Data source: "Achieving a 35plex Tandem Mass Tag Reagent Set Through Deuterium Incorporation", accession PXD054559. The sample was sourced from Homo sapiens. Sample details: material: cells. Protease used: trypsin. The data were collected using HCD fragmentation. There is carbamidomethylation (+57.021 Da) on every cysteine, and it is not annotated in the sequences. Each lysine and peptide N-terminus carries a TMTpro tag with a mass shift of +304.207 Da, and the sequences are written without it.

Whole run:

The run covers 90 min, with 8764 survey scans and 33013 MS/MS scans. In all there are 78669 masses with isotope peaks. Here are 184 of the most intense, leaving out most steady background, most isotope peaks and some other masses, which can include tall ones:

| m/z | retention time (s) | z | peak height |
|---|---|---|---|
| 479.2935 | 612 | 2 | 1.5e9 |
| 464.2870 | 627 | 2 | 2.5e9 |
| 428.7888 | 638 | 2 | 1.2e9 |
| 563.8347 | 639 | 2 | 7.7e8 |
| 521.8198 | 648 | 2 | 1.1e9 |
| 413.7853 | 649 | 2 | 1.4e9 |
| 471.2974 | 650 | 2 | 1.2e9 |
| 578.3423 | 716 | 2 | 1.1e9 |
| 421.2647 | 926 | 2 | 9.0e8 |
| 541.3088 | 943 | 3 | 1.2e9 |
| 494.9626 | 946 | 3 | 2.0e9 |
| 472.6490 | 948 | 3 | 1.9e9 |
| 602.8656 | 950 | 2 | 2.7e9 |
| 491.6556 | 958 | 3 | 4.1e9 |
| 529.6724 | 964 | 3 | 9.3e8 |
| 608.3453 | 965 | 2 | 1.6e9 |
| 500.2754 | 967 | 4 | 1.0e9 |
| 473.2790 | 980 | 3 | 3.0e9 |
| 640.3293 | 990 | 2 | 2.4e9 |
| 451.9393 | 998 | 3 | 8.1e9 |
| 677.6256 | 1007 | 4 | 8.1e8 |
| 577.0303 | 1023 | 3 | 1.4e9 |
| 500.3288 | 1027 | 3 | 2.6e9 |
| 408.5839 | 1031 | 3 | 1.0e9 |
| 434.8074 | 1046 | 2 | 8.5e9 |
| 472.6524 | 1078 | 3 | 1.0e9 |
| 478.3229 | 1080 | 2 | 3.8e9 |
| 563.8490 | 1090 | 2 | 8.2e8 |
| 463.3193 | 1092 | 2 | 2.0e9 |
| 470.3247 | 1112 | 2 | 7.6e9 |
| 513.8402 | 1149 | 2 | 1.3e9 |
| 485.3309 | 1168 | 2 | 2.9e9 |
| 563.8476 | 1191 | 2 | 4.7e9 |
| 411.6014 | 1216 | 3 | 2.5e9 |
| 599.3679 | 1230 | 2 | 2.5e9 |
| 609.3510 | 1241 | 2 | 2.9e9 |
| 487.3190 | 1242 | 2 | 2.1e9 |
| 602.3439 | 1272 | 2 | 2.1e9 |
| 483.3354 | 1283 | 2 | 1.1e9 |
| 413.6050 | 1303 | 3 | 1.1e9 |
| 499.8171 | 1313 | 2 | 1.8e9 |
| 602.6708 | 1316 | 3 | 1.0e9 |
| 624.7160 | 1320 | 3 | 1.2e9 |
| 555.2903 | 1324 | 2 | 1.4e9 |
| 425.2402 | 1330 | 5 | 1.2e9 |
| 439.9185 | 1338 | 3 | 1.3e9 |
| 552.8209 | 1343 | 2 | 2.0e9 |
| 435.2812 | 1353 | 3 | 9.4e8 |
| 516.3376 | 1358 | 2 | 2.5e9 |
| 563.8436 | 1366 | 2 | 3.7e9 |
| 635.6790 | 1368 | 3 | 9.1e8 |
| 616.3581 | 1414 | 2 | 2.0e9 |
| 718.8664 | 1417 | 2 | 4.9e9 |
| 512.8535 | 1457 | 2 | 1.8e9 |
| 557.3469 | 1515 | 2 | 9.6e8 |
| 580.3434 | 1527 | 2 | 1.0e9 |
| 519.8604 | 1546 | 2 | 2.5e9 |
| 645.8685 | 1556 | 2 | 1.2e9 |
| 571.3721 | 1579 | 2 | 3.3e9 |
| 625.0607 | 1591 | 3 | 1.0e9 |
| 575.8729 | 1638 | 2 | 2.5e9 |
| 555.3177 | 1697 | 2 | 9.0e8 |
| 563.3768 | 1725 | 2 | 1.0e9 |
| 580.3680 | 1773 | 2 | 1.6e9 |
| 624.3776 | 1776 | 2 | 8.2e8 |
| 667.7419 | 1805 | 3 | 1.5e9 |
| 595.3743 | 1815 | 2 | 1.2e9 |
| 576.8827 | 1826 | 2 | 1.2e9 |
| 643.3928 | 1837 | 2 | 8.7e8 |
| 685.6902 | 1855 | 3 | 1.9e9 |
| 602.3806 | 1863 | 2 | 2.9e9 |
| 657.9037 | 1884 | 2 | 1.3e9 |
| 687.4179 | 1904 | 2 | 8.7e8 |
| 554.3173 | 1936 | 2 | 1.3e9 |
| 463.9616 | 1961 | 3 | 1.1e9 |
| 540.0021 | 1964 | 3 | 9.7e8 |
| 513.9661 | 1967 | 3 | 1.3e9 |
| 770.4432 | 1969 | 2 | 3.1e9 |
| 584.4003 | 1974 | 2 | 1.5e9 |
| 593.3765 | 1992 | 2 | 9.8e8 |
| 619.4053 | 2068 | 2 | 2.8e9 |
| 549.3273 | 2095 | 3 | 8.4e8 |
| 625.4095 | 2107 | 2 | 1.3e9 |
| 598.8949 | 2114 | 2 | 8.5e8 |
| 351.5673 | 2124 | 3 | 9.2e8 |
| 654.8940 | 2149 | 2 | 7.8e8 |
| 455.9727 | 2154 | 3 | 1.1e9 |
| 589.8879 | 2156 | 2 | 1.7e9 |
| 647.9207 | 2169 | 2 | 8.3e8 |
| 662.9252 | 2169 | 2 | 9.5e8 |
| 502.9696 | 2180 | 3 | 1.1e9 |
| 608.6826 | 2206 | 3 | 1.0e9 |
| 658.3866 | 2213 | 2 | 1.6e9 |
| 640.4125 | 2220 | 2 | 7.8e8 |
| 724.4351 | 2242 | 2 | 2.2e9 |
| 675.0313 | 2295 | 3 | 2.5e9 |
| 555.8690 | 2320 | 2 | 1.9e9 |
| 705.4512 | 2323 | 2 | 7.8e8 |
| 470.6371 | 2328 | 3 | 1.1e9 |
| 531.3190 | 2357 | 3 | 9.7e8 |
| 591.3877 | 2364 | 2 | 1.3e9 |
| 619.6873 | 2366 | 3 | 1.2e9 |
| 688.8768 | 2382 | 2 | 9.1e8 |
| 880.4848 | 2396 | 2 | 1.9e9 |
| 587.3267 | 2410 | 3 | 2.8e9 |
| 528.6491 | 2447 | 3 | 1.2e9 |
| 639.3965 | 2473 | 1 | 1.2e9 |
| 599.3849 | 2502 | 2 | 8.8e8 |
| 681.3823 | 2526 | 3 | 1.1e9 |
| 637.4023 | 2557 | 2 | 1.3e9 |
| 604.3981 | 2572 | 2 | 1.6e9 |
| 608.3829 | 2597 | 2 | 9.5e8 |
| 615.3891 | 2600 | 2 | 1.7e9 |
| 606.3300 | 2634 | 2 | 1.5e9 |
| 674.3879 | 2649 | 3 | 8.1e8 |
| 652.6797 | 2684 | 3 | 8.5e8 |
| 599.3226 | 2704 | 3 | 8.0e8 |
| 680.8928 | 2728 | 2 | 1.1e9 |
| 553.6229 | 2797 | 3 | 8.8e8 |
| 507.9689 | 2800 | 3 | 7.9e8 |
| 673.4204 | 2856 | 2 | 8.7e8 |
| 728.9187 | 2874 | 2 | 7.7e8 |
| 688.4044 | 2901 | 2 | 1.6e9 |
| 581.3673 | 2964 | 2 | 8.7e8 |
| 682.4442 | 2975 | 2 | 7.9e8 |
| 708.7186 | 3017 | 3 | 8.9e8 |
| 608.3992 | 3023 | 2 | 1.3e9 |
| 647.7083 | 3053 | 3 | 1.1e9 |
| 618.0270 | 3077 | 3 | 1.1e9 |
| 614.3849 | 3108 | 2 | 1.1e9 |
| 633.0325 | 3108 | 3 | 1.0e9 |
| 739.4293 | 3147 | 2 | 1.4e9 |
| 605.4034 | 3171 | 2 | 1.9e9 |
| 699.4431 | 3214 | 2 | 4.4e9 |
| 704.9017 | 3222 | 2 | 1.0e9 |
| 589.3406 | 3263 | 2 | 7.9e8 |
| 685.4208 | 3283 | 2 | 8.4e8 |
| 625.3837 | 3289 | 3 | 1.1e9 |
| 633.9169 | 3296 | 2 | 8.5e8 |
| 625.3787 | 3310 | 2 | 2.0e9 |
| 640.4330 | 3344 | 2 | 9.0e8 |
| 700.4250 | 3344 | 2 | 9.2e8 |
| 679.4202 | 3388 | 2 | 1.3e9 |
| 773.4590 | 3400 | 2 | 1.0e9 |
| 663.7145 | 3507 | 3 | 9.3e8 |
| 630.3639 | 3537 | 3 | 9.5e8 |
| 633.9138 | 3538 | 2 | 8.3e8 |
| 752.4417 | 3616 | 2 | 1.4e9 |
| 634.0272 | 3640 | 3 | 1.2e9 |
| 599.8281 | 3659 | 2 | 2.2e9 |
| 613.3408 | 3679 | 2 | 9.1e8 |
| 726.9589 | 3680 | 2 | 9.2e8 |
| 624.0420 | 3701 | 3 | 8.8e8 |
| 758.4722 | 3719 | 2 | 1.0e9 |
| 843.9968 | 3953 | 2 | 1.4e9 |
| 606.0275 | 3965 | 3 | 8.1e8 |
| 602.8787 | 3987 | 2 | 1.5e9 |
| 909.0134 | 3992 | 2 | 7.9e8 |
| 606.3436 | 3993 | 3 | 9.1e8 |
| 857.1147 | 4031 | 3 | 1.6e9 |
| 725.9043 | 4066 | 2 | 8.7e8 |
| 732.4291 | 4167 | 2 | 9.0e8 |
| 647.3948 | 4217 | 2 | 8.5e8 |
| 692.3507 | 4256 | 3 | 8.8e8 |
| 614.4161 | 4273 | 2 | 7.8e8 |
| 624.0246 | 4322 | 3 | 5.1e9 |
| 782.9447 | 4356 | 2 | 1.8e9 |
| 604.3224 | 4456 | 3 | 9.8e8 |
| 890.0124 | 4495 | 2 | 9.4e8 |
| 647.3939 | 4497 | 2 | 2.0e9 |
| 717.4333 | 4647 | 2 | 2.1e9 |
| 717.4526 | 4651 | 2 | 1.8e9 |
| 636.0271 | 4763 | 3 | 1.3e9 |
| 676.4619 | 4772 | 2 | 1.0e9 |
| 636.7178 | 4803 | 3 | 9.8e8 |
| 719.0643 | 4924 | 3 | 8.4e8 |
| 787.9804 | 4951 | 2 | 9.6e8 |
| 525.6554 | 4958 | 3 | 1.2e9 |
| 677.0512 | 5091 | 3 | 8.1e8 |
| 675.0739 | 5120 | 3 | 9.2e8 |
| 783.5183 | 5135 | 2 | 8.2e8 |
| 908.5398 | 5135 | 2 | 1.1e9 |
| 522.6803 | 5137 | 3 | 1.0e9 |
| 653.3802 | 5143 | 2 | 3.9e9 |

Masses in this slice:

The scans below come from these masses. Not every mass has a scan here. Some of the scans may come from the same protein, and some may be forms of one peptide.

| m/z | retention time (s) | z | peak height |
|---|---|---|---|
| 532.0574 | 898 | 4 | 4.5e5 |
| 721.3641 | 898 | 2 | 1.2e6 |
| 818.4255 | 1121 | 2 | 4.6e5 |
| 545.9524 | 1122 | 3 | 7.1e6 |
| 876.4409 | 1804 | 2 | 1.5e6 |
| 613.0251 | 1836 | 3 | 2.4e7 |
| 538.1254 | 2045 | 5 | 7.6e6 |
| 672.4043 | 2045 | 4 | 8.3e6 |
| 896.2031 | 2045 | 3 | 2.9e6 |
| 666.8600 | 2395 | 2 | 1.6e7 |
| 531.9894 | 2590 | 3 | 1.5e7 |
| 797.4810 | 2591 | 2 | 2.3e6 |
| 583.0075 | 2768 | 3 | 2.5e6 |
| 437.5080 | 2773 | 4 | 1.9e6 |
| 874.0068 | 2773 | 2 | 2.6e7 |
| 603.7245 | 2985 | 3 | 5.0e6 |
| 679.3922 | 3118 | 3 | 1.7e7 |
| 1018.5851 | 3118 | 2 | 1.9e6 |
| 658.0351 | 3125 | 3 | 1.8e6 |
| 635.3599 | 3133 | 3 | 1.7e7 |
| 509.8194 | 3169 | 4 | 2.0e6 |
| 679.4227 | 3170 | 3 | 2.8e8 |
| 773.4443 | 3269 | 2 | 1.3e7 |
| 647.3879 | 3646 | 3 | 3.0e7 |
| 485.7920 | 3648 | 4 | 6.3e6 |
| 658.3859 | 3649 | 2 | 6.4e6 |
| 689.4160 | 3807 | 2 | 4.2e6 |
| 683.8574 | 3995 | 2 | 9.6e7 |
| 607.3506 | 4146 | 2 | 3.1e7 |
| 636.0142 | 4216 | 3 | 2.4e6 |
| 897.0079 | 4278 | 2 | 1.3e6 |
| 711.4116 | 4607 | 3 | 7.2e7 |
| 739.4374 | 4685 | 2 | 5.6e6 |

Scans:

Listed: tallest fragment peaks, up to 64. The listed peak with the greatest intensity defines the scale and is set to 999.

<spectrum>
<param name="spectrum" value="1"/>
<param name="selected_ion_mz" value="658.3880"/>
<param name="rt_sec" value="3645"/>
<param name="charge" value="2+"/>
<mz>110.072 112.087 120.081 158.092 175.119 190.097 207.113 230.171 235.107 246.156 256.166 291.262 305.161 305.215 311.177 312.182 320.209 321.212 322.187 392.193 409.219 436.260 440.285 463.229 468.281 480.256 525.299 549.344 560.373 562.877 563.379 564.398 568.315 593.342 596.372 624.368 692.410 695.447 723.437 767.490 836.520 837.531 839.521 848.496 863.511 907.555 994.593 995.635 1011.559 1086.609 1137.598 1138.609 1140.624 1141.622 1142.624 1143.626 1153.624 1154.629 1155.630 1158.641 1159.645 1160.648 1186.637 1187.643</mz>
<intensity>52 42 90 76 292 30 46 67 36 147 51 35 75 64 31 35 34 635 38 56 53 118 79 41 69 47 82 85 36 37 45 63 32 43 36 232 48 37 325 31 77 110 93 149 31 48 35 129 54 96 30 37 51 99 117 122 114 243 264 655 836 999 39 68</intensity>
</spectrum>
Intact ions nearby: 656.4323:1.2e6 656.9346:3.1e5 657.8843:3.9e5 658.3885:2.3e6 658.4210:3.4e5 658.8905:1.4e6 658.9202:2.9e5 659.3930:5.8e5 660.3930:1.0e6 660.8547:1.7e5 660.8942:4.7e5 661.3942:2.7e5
Interpreted peaks:
723.437	b_4
175.119	y_1
624.368	b_3
848.496	y_8
120.081	Imm-F
525.299	b_2
440.285	a_1
836.520	b_5
158.092	y_1-NH3
305.161	y_2-NH3
468.281	b_1
305.215	intact tag
392.193	y_3-NH3
409.219	y_3
256.166	internal-GVV
692.410	y_6
907.555	b_6
480.256	y_4
593.342	y_5
112.087	Imm-R-NH3
463.229	y_4-NH3
322.187	y_2
596.372	a_3
994.593	b_7
Suggested sequence: YGVVIASFR, probability 0.99

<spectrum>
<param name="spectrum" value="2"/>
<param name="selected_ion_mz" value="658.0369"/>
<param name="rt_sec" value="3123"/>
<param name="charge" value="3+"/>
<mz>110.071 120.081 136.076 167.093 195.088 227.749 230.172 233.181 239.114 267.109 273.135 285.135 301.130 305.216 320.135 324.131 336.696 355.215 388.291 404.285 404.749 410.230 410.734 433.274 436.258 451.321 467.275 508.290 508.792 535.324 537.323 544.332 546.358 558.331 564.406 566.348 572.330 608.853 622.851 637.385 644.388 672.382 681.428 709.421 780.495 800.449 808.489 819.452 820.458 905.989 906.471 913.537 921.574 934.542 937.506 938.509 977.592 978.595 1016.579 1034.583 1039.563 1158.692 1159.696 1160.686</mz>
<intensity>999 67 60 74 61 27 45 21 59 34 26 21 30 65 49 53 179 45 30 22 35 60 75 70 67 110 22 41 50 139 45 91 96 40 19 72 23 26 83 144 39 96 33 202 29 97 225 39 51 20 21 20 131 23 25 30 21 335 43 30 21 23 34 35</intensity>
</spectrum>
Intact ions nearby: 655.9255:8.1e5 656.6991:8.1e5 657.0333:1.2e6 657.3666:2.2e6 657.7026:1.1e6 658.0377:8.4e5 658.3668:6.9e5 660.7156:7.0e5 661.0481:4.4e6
Interpreted peaks: no assignments
Suggested sequence: no reliable match

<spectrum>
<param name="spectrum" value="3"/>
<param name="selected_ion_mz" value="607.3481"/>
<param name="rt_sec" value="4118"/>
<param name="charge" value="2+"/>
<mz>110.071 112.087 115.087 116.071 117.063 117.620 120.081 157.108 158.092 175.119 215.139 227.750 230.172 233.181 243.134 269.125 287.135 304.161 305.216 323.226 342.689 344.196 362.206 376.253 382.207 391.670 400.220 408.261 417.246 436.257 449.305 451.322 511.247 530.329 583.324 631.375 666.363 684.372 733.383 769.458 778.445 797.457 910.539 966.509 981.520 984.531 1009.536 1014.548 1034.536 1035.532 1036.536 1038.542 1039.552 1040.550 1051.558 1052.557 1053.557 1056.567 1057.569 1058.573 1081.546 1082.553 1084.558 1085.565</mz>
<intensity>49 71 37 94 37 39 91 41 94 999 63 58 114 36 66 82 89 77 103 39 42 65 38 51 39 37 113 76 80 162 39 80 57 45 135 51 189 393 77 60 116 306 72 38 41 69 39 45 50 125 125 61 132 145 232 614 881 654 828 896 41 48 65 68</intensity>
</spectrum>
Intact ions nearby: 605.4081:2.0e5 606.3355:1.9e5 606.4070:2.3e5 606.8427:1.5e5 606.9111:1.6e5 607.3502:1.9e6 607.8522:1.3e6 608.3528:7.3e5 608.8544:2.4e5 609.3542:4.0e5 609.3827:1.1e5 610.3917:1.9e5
Interpreted peaks:
175.119	y_1
684.372	b_3
797.457	b_4
666.363	b_3-H2O
436.257	b_1
583.324	b_2
778.445	y_6
400.220	y_3-NH3
305.216	intact tag
158.092	y_1-NH3
120.081	Imm-F
287.135	y_2-NH3
417.246	y_3
304.161	y_2
408.261	a_1
910.539	b_5
112.087	Imm-R-NH3
344.196	internal-FTI-H2O
769.458	a_4
631.375	y_5
530.329	y_4
157.108	y_1-H2O
362.206	internal-FTI
Suggested sequence: MFTILER, probability 0.90

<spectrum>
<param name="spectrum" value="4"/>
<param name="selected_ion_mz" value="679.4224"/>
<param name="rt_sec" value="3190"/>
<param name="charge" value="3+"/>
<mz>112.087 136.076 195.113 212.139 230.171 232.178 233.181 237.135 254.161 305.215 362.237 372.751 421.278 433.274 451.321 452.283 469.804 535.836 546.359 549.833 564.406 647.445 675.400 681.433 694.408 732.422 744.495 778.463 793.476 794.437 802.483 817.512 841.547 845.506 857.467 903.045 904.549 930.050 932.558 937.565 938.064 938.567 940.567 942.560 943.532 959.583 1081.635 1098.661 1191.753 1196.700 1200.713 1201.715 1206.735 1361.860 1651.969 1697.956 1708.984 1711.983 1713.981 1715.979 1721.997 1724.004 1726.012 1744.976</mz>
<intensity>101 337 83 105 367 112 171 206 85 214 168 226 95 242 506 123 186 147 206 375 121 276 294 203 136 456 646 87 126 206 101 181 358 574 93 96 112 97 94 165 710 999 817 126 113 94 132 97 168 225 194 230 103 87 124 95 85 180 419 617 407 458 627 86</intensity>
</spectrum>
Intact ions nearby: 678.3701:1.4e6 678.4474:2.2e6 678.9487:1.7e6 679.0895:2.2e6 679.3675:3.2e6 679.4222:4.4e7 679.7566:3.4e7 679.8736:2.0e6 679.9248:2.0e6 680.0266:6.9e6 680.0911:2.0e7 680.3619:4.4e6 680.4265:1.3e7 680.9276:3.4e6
Interpreted peaks:
744.495	y_4
845.506	b_6
451.321	y_1
732.422	b_5
549.833	b_8++
841.547	y_5
675.400	b_4
647.445	y_3
433.274	b_2
372.751	y_4++
305.215	intact tag
546.359	b_3
681.433	y_10++
469.804	y_6++
817.512	a_6
362.237	b_1
1191.753	y_8
1081.635	b_8-NH3
942.560	b_7
793.476	b_13++
112.087	Imm-R-NH3
1098.661	b_8
421.278	y_5++
1361.860	y_10
Suggested sequence: GALEGLPRPPPPVK, probability 0.99

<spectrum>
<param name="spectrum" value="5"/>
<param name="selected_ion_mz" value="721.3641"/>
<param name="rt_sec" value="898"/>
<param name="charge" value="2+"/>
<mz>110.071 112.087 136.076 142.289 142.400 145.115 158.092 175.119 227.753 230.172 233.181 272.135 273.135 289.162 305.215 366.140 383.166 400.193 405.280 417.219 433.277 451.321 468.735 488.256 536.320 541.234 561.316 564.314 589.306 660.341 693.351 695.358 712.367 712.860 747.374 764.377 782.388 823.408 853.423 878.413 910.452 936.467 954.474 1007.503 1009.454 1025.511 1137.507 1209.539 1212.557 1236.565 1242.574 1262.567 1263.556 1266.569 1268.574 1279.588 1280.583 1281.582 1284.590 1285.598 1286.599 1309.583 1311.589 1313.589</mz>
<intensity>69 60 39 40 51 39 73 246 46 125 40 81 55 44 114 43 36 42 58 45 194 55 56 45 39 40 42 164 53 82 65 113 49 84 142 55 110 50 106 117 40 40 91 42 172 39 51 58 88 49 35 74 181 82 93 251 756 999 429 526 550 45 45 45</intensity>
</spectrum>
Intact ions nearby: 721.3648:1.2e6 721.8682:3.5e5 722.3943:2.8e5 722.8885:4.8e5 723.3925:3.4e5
Interpreted peaks:
175.119	y_1
433.277	b_1
1009.454	y_9
564.314	b_2
747.374	y_7
878.413	y_8
305.215	intact tag
695.358	b_3
782.388	b_4
853.423	b_5
954.474	b_6
712.860	p-NH3++
660.341	y_6
272.135	y_2-NH3
158.092	y_1-NH3
112.087	Imm-R-NH3
405.280	a_1
764.377	b_4-H2O
589.306	y_5
712.367	p-H2O++
417.219	y_3
488.256	y_4
289.162	y_2
1007.503	b_7-H2O
400.193	y_3-NH3
936.467	b_6-H2O
536.320	a_2
1025.511	b_7
Suggested sequence: QMMSATAQNR, probability 0.99

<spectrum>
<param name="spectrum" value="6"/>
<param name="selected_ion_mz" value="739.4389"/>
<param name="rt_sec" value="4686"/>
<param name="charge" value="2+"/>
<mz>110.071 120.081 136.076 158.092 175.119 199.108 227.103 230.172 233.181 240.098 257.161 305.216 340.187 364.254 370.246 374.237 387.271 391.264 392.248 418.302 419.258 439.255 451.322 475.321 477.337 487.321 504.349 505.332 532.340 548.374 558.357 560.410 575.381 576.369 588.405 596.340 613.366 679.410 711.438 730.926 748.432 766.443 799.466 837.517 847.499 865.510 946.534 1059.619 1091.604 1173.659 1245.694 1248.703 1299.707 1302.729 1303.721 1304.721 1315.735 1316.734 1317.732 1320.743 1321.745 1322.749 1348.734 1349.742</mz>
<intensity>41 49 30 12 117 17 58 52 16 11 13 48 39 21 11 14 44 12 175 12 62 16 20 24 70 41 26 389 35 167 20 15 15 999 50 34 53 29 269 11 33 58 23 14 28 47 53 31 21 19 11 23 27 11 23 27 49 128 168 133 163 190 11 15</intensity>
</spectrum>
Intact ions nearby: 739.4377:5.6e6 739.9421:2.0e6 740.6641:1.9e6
Interpreted peaks:
175.119	y_1
419.258	b_1
766.443	b_4
946.534	y_8
613.366	y_5
120.081	Imm-F
305.216	intact tag
865.510	b_5
387.271	y_3
532.340	b_2
596.340	y_5-NH3
748.432	b_4-H2O
1059.619	y_9
679.410	b_3
847.499	b_5-H2O
504.349	a_2
799.466	y_7
1091.604	b_7
837.517	a_5
257.161	y_2-NH3
158.092	y_1-NH3
391.264	a_1
370.246	y_3-NH3
730.926	p-NH3++
Suggested sequence: NIFSVPEIVR, probability 0.99

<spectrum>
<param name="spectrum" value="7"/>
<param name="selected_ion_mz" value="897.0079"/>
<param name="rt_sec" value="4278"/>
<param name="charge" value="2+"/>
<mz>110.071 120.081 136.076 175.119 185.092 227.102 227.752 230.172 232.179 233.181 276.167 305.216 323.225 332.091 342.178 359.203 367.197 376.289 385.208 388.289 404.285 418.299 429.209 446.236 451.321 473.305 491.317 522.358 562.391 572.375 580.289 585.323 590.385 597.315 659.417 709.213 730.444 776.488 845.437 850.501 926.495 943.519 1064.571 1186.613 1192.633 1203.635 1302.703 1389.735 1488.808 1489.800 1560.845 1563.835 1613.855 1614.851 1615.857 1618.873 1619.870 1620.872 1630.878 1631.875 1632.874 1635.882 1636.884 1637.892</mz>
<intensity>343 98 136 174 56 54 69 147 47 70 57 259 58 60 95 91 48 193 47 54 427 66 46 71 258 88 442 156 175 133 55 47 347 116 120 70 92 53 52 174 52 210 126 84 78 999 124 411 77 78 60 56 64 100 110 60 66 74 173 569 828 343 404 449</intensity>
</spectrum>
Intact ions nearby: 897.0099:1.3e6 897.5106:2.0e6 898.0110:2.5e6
Interpreted peaks:
1203.635	y_11
491.317	b_2
404.285	b_1
1389.735	y_13
590.385	b_3
305.216	intact tag
943.519	y_9
376.289	a_1
562.391	a_3
175.119	y_1
850.501	b_5
136.076	Imm-Y
572.375	b_3-H2O
1302.703	y_12
342.178	y_3-NH3
359.203	y_3
473.305	b_2-H2O
1186.613	y_11-NH3
446.236	y_4
185.092	internal-PS
926.495	y_9-NH3
585.323	internal-PSSLLS
385.208	internal-PSSL
429.209	y_4-NH3
Suggested sequence: VSVPYPSSLLSPSR, probability 0.99

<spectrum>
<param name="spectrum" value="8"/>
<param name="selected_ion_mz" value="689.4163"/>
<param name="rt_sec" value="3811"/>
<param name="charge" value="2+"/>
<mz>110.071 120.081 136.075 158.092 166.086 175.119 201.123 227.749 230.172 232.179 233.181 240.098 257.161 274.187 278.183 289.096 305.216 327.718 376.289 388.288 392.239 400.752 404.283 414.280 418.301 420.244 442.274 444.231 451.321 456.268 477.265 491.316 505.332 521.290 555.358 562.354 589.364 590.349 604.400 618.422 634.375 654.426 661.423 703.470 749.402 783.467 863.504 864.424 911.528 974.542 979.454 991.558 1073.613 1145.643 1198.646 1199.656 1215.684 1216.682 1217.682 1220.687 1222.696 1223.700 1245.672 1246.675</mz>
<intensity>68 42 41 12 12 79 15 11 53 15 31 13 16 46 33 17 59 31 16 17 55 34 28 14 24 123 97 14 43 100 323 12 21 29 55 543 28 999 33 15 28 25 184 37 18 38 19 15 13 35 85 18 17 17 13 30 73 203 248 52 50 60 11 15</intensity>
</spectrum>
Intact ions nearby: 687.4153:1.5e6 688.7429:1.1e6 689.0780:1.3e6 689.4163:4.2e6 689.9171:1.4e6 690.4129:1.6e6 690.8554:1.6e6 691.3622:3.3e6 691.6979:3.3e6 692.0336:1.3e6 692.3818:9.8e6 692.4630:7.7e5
Interpreted peaks:
175.119	y_1
305.216	intact tag
274.187	y_2
703.470	b_4
974.542	y_8
604.400	b_3
404.283	b_1
863.504	b_5
991.558	b_6
376.289	a_1
257.161	y_2-NH3
491.316	b_2
158.092	y_1-NH3
Suggested sequence: VSLVCQIVR, probability 0.90

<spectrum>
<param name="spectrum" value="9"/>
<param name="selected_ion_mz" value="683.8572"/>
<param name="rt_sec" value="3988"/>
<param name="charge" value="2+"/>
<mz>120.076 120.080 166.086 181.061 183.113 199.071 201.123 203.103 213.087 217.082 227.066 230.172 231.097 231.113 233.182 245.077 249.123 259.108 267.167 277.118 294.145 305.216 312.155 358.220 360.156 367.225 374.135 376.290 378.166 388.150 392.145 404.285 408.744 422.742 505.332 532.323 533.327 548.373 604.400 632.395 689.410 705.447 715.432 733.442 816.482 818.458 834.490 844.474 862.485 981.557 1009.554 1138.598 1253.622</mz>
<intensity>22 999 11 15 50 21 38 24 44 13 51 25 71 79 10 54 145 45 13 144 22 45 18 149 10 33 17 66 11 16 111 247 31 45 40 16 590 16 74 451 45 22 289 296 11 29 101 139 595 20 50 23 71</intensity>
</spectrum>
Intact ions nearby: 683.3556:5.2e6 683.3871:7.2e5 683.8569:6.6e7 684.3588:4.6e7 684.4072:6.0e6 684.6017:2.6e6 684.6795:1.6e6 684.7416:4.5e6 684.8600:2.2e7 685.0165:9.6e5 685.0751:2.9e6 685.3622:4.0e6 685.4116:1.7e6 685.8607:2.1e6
Interpreted peaks:
733.442	b_4
715.432	b_4-H2O
404.285	b_1
834.490	b_5
604.400	b_3
376.290	a_1
305.216	intact tag
505.332	b_2
705.447	a_4
816.482	b_5-H2O
Suggested sequence: VTVETEDNR, probability 0.40; alternatively anything else, probability 0.60

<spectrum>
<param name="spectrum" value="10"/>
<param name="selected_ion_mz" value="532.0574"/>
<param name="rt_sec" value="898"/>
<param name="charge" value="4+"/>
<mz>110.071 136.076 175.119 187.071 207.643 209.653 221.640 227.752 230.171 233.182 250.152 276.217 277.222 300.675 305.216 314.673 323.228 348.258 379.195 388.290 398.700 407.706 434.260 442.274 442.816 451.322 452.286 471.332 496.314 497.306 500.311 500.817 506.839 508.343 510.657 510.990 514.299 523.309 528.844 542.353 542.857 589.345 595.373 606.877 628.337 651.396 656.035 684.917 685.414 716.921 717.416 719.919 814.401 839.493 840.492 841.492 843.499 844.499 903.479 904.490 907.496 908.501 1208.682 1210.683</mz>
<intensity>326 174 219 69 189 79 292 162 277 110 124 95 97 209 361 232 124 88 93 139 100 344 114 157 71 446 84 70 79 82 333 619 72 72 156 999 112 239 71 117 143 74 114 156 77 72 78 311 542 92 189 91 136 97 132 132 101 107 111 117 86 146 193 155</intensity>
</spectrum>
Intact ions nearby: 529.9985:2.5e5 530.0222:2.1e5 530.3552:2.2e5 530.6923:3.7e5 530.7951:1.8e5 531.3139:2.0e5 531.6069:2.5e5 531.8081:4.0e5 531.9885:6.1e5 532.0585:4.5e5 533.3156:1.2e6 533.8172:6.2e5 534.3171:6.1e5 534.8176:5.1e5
Interpreted peaks:
451.322	y_1
305.216	intact tag
407.706	b_5++
110.071	Imm-H
684.917	y_7++
221.640	b_1++
314.673	b_3++
442.274	b_1
606.877	y_5++
542.857	y_4++ M+1
814.401	b_5
250.152	b_2++
542.353	y_4++
398.700	b_5-H2O++
379.195	b_4++
628.337	b_3
506.839	y_3++
Suggested sequence: HGEEGVEAEKK, probability 0.99

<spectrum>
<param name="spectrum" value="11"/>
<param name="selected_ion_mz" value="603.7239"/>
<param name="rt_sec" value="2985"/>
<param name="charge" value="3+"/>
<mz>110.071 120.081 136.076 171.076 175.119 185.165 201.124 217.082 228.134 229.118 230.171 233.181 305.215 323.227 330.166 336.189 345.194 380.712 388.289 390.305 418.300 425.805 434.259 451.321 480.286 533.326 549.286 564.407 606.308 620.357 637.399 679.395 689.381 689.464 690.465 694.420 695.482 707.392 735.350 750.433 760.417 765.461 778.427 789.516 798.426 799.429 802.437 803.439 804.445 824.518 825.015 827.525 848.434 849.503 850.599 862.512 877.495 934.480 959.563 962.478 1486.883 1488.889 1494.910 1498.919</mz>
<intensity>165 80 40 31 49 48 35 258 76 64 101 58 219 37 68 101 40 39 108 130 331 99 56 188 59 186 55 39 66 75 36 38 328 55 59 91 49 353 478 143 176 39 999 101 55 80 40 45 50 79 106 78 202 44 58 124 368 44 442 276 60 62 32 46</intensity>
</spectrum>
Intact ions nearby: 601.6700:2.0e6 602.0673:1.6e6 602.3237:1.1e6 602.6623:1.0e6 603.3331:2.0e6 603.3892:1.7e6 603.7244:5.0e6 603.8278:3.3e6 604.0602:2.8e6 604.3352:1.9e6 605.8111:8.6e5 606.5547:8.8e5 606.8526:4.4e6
Interpreted peaks:
959.563	y_6
418.300	b_1
305.215	intact tag
451.321	y_1
390.305	a_1
862.512	y_5
425.805	b_2++
694.420	y_3
480.286	y_6++
850.599	b_2
765.461	y_4
637.399	y_2
Suggested sequence: LKPPAGWK, probability 0.99

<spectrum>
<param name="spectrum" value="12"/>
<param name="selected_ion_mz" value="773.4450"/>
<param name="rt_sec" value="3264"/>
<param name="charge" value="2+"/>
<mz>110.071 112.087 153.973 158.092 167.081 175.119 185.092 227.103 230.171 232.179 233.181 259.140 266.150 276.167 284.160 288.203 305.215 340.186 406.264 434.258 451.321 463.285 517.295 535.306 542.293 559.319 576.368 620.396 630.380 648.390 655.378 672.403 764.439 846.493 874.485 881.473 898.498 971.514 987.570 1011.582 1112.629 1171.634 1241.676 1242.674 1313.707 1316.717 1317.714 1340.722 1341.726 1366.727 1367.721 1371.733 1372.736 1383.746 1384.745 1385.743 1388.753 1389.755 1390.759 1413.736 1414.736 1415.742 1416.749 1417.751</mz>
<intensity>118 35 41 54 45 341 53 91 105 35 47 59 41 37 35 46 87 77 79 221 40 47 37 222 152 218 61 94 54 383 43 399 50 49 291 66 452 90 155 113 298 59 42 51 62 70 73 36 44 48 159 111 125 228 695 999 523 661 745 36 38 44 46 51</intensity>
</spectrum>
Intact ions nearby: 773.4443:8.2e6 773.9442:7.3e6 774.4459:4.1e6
Interpreted peaks:
898.498	y_8
672.403	y_6
648.390	b_3
175.119	y_1
1112.629	y_10
874.485	b_5
535.306	b_2
434.258	b_1
559.319	y_5
987.570	b_6
542.293	y_5-NH3
1011.582	y_9
620.396	a_3
305.215	intact tag
406.264	a_1
340.186	internal-LPE
881.473	y_8-NH3
259.140	y_2-NH3
158.092	y_1-NH3
630.380	b_3-H2O
764.439	p-H2O++
846.493	a_5
655.378	y_6-NH3
266.150	internal-PSV-H2O
517.295	b_2-H2O
276.167	y_2
112.087	Imm-R-NH3
284.160	internal-PSV
Suggested sequence: ETLPELPSVTR, probability 0.99

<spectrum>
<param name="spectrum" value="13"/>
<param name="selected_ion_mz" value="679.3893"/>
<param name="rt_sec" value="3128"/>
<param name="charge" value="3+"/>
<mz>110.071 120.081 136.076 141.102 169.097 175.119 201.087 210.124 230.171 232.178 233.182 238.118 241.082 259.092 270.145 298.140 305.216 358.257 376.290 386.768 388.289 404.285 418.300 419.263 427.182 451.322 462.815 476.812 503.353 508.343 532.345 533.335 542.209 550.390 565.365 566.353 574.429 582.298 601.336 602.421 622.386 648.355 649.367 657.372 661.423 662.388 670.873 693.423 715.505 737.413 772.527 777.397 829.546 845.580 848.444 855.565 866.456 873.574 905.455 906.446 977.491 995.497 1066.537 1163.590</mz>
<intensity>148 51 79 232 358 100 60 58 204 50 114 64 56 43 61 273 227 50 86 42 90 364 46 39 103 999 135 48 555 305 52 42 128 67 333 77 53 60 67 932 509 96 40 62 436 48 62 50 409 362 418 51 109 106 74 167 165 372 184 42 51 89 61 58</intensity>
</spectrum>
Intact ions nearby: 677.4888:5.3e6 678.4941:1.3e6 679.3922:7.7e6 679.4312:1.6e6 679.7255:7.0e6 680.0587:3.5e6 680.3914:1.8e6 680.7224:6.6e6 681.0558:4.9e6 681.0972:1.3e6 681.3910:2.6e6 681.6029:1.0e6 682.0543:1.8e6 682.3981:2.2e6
Interpreted peaks:
451.322	y_1
602.421	b_3
503.353	b_2
622.386	y_4
772.527	b_5
715.505	b_4
873.574	b_6
404.285	b_1
737.413	y_5
169.097	internal-PA
565.365	y_3
508.343	y_2
298.140	internal-PAE
141.102	internal-PA-CO
305.216	intact tag
855.565	b_6-H2O
866.456	y_6
542.209	internal-PAEED
845.580	a_6
427.182	internal-PAEE
995.497	y_7
376.290	a_1
848.444	y_6-H2O
1066.537	y_8
270.145	internal-TPA
201.087	internal-AE
582.298	y_9++
1163.590	y_9
241.082	internal-EE-H2O
574.429	a_3
977.491	y_7-H2O
259.092	internal-EE
Suggested sequence: VVVLGTPAEEDGGGK, probability 0.99

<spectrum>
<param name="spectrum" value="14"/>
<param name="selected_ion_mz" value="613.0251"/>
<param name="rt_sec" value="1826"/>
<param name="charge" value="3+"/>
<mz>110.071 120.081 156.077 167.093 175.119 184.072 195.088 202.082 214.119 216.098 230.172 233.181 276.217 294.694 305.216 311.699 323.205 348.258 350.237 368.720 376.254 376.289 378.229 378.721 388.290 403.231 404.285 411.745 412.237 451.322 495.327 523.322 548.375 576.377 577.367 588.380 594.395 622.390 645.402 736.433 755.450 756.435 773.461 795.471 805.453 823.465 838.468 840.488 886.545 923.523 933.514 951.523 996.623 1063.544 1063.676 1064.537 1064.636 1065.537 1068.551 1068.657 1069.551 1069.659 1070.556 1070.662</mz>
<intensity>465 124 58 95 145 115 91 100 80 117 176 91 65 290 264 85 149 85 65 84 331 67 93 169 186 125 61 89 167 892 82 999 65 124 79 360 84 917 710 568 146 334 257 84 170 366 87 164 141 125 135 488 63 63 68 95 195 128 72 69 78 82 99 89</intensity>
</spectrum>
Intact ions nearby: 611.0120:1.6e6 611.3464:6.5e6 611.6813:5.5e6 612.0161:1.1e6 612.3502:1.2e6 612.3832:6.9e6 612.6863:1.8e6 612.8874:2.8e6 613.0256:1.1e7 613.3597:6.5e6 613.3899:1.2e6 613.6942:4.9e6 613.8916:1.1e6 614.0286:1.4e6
Interpreted peaks:
523.322	b_2
622.390	b_3
451.322	y_1
645.402	y_3
736.433	b_4
951.523	b_6
110.071	Imm-H
823.465	b_5
588.380	y_2
756.435	y_4-NH3
376.254	b_1
294.694	y_2++
305.216	intact tag
773.461	y_4
805.453	b_5-H2O
378.721	y_4-NH3++
323.205	y_3++
755.450	y_4-H2O
886.545	y_5
933.514	b_6-H2O
923.523	a_6
120.081	Imm-F
216.098	internal-SQ
184.072	internal-NS-H2O
202.082	internal-NS
167.093	internal-GH-CO
195.088	internal-GH
348.258	a_1
594.395	a_3
795.471	a_5
495.327	a_2
214.119	internal-VN
Suggested sequence: AFVNSQIQGHK, probability 0.99

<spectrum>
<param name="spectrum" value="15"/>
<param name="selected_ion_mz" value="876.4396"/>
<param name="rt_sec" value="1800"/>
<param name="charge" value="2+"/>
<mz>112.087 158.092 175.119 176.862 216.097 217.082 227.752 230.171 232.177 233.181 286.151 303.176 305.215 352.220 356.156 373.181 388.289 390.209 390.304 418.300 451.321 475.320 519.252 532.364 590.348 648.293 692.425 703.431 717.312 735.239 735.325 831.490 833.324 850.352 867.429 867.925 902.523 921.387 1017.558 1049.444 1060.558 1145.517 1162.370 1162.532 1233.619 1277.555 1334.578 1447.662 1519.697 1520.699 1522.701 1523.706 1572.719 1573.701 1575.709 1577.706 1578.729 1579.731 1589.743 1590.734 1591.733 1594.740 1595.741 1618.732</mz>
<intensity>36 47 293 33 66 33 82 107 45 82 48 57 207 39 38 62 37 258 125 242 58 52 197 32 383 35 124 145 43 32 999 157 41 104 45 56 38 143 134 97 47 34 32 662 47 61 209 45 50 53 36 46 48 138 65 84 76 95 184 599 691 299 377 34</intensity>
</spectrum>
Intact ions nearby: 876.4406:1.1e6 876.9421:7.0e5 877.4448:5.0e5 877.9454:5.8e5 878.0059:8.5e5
Interpreted peaks:
735.325	y_6
1162.532	y_10
590.348	b_3
175.119	y_1
390.209	y_3
418.300	b_1
1334.578	y_12
305.215	intact tag
519.252	y_4
831.490	b_5
703.431	b_4
921.387	y_8
1017.558	b_7
390.304	a_1
850.352	y_7
1049.444	y_9
216.097	internal-SQ
373.181	y_3-NH3
1277.555	y_11
303.176	y_2
867.925	p-NH3++
475.320	b_2
286.151	y_2-NH3
1233.619	b_9
158.092	y_1-NH3
867.429	p-H2O++
717.312	y_6-H2O
833.324	y_7-NH3
902.523	b_6
112.087	Imm-R-NH3
648.293	y_5
1145.517	y_10-NH3
217.082	internal-SE
Suggested sequence: LGDLQADSEESQR, probability 0.99

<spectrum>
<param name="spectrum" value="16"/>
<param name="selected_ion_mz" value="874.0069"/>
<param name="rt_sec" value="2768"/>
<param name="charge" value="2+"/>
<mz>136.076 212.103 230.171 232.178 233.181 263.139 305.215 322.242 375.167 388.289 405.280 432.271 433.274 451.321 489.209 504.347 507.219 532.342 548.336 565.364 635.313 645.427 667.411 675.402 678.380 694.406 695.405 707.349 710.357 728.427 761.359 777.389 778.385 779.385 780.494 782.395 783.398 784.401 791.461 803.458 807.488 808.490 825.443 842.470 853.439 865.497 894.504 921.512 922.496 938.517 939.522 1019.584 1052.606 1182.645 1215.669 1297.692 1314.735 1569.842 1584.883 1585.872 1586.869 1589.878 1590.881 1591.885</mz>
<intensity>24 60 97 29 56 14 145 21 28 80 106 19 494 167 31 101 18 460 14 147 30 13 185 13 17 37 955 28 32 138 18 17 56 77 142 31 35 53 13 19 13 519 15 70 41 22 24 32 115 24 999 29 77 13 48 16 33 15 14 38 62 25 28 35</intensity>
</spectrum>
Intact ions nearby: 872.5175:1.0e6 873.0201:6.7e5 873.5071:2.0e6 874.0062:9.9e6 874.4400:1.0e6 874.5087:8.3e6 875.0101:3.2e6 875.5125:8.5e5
Interpreted peaks:
939.522	y_5
695.405	b_3
808.490	b_4
433.274	b_1
532.342	b_2
667.411	a_3
451.321	y_1
565.364	y_2
305.215	intact tag
780.494	a_4
728.427	y_3
922.496	y_5-NH3
405.280	a_1
504.347	a_2
1052.606	y_6
842.470	y_4
212.103	internal-PN
1215.669	y_7
1314.735	y_8
489.209	internal-PNYN
1019.584	b_6
375.167	internal-PNY
136.076	Imm-Y
865.497	p-NH3++
678.380	b_3-NH3
825.443	y_4-NH3
548.336	y_2-NH3
263.139	internal-VY
791.461	b_4-NH3
1182.645	b_7
Suggested sequence: QVYIPNYNK, probability 0.99

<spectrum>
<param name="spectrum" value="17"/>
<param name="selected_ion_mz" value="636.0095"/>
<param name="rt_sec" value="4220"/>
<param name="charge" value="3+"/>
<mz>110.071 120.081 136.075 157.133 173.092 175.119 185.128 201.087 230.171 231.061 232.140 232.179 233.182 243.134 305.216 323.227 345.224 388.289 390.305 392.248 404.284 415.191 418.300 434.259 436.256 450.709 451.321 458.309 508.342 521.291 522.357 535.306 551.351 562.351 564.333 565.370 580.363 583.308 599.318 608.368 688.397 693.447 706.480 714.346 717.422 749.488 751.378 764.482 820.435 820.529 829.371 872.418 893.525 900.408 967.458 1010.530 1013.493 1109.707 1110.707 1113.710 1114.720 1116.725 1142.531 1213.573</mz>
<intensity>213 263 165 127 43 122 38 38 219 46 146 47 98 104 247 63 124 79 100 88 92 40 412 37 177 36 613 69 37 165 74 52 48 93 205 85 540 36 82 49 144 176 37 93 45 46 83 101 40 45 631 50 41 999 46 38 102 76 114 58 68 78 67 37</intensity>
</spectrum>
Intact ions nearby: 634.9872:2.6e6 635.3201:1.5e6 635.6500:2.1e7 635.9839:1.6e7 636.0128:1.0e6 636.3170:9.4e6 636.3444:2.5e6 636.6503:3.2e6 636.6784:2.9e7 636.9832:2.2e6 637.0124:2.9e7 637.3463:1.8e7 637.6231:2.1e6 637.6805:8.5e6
Interpreted peaks:
900.408	b_5
829.371	b_4
451.321	y_1
580.363	y_2
305.216	intact tag
436.256	b_1
693.447	y_3
136.075	Imm-Y
157.133	internal-AI-CO
243.134	internal-IE
1013.493	b_6
764.482	y_4
714.346	b_3
562.351	y_2-H2O
599.318	b_2
1142.531	b_7
872.418	a_5
231.061	internal-DD
173.092	internal-EA-CO
893.525	y_5
185.128	internal-AI
201.087	internal-EA
1213.573	b_8
Suggested sequence: MYDDAIEAIEK, probability 0.99

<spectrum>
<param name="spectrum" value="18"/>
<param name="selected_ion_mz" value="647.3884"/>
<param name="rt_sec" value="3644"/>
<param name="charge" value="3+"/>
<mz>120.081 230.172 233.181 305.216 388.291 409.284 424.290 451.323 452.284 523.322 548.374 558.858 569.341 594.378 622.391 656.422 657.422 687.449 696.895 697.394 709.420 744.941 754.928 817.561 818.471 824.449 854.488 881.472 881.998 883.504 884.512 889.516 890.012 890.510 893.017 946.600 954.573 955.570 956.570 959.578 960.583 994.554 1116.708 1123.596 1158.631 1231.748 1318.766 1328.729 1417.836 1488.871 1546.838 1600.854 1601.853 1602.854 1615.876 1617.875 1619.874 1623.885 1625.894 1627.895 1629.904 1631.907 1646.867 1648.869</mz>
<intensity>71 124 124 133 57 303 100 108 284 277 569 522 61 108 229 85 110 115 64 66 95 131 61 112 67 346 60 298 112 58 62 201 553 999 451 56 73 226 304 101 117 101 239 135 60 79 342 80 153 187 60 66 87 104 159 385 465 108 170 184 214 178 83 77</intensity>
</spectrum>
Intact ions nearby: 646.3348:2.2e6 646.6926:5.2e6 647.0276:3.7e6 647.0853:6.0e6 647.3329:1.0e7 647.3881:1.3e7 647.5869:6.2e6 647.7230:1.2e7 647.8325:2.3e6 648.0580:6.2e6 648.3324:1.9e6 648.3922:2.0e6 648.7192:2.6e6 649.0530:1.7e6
Interpreted peaks:
548.374	y_2
558.858	y_7++
824.449	b_5
1318.766	y_9
409.284	y_4++
881.472	b_6
452.284	b_1
523.322	b_2
1116.708	y_7
622.391	b_3
1488.871	y_11
1417.836	y_10
1123.596	b_8
305.216	intact tag
744.941	y_11++
687.449	y_3-NH3
817.561	y_4
451.323	y_1
994.554	b_7
424.290	a_1
709.420	b_4
120.081	Imm-F
697.394	b_10++ M+1
696.895	b_10++
946.600	y_5
Suggested sequence: FAVSDGLELRPK, probability 0.99

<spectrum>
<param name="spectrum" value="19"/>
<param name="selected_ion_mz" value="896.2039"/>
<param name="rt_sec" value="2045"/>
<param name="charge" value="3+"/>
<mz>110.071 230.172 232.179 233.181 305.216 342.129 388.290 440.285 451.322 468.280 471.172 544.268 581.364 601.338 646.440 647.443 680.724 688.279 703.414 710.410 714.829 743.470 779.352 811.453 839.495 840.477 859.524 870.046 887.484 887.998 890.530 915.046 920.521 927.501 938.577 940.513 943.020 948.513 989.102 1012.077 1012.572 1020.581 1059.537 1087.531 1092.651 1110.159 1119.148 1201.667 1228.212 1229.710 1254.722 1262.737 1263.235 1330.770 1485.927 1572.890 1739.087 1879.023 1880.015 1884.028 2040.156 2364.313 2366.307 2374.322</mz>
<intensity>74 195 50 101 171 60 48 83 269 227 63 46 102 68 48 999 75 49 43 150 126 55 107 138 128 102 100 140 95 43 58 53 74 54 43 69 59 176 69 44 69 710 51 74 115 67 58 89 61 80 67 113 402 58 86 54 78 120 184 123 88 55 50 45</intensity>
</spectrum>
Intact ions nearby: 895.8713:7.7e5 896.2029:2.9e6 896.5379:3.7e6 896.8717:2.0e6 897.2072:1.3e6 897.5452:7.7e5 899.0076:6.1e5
Interpreted peaks:
647.443	y_3
1020.581	b_12++
451.322	y_1
468.280	b_1
948.513	b_5
305.216	intact tag
710.410	b_3
870.046	y_10++
811.453	b_4
839.495	internal-PPKPD
581.364	b_2
859.524	y_5
1201.667	b_7
2040.156	b_12
1485.927	y_8
440.285	a_1
1739.087	y_10
920.521	a_5
110.071	Imm-H
1012.572	b_12-NH3++ M+1
989.102	y_12++
601.338	b_7++
1110.159	y_14++
890.530	p-NH3+++
743.470	y_8++
1012.077	b_12-NH3++
938.577	y_11++
Suggested sequence: YLETHPRPPKPDPVK, probability 0.99

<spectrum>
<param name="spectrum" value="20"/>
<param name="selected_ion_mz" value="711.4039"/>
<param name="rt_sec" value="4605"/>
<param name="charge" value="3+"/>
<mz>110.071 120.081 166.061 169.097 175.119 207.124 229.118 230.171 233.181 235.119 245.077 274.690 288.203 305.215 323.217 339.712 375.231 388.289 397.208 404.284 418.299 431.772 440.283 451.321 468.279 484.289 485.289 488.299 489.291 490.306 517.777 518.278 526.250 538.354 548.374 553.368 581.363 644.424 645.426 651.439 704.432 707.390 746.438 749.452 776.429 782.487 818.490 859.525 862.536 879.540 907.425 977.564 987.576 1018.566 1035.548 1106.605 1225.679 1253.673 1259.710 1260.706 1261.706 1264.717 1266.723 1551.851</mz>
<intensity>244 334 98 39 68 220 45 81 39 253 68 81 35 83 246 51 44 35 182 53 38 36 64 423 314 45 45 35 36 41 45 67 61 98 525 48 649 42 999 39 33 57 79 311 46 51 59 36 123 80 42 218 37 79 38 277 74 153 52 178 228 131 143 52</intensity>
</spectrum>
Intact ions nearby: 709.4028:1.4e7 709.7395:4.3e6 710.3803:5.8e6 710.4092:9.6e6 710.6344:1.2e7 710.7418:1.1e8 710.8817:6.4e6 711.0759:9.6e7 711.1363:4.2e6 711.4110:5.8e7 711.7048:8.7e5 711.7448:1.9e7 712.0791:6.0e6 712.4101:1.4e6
Interpreted peaks:
645.426	y_3
581.363	b_2
548.374	y_2
451.321	y_1
120.081	Imm-F
468.279	b_1
749.452	b_4
1106.605	b_7
235.119	internal-PH
323.217	y_3++
110.071	Imm-H
207.124	internal-PH-CO
977.564	b_6
397.208	internal-PALD
1253.673	b_8
862.536	b_5
305.215	intact tag
274.690	y_2++
879.540	y_5
1225.679	a_8
245.077	internal-DE
440.283	a_1
526.250	internal-PALDE
1551.851	y_11
782.487	y_4
553.368	a_2
776.429	y_11++
229.118	internal-LD
169.097	internal-PA
Suggested sequence: YLPALDEFPHPPK, probability 0.99
Likely co-fragmented peptide: VAEAAIQIFR [z=2] - y_1 175.119, b_5 746.438, y_7 818.490, b_6 859.525, b_7 987.576, y_9 1018.566

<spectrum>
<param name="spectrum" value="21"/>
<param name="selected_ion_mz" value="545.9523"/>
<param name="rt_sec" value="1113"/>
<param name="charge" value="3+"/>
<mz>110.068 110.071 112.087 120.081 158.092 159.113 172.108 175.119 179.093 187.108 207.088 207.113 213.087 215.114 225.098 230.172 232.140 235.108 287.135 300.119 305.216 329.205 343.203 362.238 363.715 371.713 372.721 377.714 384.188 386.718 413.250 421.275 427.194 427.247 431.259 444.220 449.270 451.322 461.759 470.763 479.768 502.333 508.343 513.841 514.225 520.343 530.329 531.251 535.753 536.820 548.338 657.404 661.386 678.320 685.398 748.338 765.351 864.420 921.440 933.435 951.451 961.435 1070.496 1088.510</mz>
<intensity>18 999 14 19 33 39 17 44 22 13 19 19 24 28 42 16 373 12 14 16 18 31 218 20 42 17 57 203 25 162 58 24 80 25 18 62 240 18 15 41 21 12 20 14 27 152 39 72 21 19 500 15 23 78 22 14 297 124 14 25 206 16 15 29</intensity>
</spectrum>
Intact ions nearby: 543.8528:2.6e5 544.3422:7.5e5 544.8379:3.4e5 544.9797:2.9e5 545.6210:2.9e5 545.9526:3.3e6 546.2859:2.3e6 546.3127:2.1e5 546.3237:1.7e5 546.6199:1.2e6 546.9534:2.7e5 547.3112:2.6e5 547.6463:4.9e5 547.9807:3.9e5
Interpreted peaks:
110.071	Imm-H
548.338	b_3
232.140	y_2
765.351	y_7
449.270	b_2
343.203	b_4++
951.451	y_9
377.714	b_5-H2O++
386.718	b_5++
520.343	a_3
864.420	y_8
427.194	y_4-NH3
678.320	y_6
531.251	y_5
444.220	y_4
175.119	y_1
225.098	internal-HS
470.763	b_7-H2O++
159.113	internal-SV-CO
530.329	b_3-H2O
158.092	y_1-NH3
1088.510	y_10
215.114	y_2-NH3
514.225	y_5-NH3
933.435	y_9-H2O
427.247	b_6-H2O++
213.087	internal-PD
421.275	a_2
685.398	b_4
535.753	y_10-H2O++
479.768	b_7++
362.238	b_1
207.088	internal-HS-H2O
120.081	Imm-F
207.113	internal-SF-CO
431.259	b_2-H2O
305.216	intact tag
300.119	internal-SPD
1070.496	y_10-H2O
657.404	a_4
112.087	Imm-R-NH3
187.108	internal-SV
235.108	internal-SF
Suggested sequence: GSVHSVSFSPDGR, probability 0.99

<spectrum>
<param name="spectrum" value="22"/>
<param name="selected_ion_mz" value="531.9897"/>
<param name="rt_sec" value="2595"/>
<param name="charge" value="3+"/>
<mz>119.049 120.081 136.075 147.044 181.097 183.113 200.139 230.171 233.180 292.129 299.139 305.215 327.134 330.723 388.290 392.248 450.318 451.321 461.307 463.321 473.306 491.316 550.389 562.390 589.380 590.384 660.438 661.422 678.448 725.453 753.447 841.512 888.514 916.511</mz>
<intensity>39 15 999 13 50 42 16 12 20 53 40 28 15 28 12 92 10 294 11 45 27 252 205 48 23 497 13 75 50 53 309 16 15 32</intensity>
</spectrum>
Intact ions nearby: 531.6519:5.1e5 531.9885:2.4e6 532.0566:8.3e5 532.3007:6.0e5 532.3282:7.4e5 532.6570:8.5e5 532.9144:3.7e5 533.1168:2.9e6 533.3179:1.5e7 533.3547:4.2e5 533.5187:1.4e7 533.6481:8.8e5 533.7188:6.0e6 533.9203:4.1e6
Interpreted peaks:
136.075	Imm-Y
590.384	b_3
753.447	b_4
451.321	y_1
491.316	b_2
550.389	y_2
392.248	b_1
661.422	y_3-NH3
725.453	a_4
292.129	internal-YQ
678.448	y_3
562.390	a_3
463.321	a_2
299.139	internal-YY-CO
916.511	b_5
305.215	intact tag
473.306	b_2-H2O
841.512	y_4
888.514	a_5
327.134	internal-YY
660.438	y_3-H2O
Suggested sequence: SVVYYQVK, probability 0.99

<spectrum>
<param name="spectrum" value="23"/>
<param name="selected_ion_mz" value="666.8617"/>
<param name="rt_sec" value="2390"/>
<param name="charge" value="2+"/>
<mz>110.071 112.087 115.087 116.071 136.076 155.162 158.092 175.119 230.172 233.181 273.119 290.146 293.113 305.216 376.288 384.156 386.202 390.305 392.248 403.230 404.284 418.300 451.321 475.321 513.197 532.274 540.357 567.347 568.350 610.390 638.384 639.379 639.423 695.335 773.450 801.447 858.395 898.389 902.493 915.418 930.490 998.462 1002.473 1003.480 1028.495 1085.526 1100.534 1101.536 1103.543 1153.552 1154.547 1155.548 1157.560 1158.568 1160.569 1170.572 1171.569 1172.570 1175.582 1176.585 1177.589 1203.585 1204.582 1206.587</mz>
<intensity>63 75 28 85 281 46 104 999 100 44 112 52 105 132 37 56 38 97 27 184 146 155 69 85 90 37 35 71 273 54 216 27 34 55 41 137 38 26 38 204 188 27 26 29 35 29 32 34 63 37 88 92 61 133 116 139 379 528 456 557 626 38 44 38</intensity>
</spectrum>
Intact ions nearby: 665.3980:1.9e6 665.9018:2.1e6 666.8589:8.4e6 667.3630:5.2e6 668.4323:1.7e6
Interpreted peaks:
175.119	y_1
136.076	Imm-Y
638.384	b_3
915.418	y_7
930.490	b_5
403.230	y_3
418.300	b_1
801.447	b_4
305.216	intact tag
273.119	y_2-NH3
158.092	y_1-NH3
390.305	a_1
513.197	internal-GYYE
475.321	b_2
112.087	Imm-R-NH3
384.156	internal-GYY
695.335	y_5
610.390	a_3
290.146	y_2
773.450	a_4
386.202	y_3-NH3
902.493	a_5
858.395	y_6
532.274	y_4
898.389	y_7-NH3
Suggested sequence: IGYYEIDR, probability 0.99

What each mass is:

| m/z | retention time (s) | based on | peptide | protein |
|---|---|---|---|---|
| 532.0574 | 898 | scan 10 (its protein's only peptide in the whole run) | HGEEGVEAEKK | ARMT1 (rests on one peptide) |
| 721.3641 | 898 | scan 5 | QMMSATAQNR | SNX8 |
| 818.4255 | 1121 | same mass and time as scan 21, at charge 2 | GSVHSVSFSPDGR | PWP2 |
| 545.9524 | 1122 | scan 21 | GSVHSVSFSPDGR | PWP2 |
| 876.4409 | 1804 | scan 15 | LGDLQADSEESQR | MYO18A |
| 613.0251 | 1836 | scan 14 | AFVNSQIQGHK | SNX8 |
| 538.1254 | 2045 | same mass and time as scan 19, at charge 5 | YLETHPRPPKPDPVK | MTA1 |
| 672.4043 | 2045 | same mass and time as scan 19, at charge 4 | YLETHPRPPKPDPVK | MTA1 |
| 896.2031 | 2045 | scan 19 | YLETHPRPPKPDPVK | MTA1 |
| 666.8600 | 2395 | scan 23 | IGYYEIDR | SIK3 |
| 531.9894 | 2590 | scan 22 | SVVYYQVK | DOCK5 (or a close relative) |
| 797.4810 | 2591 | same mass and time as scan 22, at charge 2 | SVVYYQVK | DOCK5 (or a close relative) |
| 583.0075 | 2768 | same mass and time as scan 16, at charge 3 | QVYIPNYNK | MTA1 |
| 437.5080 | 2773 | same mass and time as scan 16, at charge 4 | QVYIPNYNK | MTA1 |
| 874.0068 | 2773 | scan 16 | QVYIPNYNK | MTA1 |
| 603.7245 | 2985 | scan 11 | LKPPAGWK | PWP2 |
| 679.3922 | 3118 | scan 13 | VVVLGTPAEEDGGGK | PM20D2 |
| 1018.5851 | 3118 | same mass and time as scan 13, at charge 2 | VVVLGTPAEEDGGGK | PM20D2 |
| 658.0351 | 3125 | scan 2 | unknown | - |
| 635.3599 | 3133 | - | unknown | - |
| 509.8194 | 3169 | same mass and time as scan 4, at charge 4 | GALEGLPRPPPPVK | PM20D2 |
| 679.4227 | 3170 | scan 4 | GALEGLPRPPPPVK | PM20D2 |
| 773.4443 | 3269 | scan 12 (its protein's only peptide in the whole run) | ETLPELPSVTR | GATB (rests on one peptide) |
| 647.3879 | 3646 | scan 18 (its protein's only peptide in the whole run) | FAVSDGLELRPK | SLC25A32 (rests on one peptide) |
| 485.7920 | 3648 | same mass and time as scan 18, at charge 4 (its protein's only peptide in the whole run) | FAVSDGLELRPK | SLC25A32 (rests on one peptide) |
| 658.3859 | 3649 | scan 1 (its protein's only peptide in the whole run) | YGVVIASFR | DOCK4 (rests on one peptide) |
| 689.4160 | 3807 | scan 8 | VSLVCQIVR | DOCK5 |
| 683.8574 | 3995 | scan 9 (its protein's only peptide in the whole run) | VTVETEDNR (only a guess) | MYH3, if the peptide is right (rests on one peptide) |
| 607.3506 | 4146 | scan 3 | MFTILER | EXOC3 |
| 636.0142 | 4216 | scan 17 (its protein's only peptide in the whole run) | MYDDAIEAIEK | MAN1A2 (rests on one peptide) |
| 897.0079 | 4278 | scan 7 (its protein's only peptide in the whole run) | VSVPYPSSLLSPSR | THAP4 (rests on one peptide) |
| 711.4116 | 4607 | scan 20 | YLPALDEFPHPPK | GEMIN4 |
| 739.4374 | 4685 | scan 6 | NIFSVPEIVR | EXOC3 |

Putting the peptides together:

- Scans 3 and 6: 2 peptides of Exocyst complex component 3 (EXOC3, O60645). These scans cover residues 118-127 and 248-254 of its 745 residues.
- Scans 4 and 13: 2 peptides of Xaa-Arg dipeptidase (PM20D2, Q8IYS1). These scans cover residues 142-170 of its 436 residues.
- Scans 5 and 14: 2 peptides of Sorting nexin-8 (SNX8, Q9Y5X2). These scans cover residues 355-364 and 417-427 of its 465 residues.
- Scans 8 and 22: 2 peptides of Dedicator of cytokinesis protein 5 (DOCK5, Q9H7D0). These scans cover residues 294-302 and 498-505 of its 1870 residues. 1 of the peptides could also come from a close relative.
- Scans 11 and 21: 2 peptides of Periodic tryptophan protein 2 homolog (PWP2, Q15269). These scans cover residues 97-109 and 226-233 of its 919 residues.
- Scans 16 and 19: 2 peptides of Metastasis-associated protein MTA1 (MTA1, Q13330). These scans cover residues 353-361 and 540-554 of its 715 residues.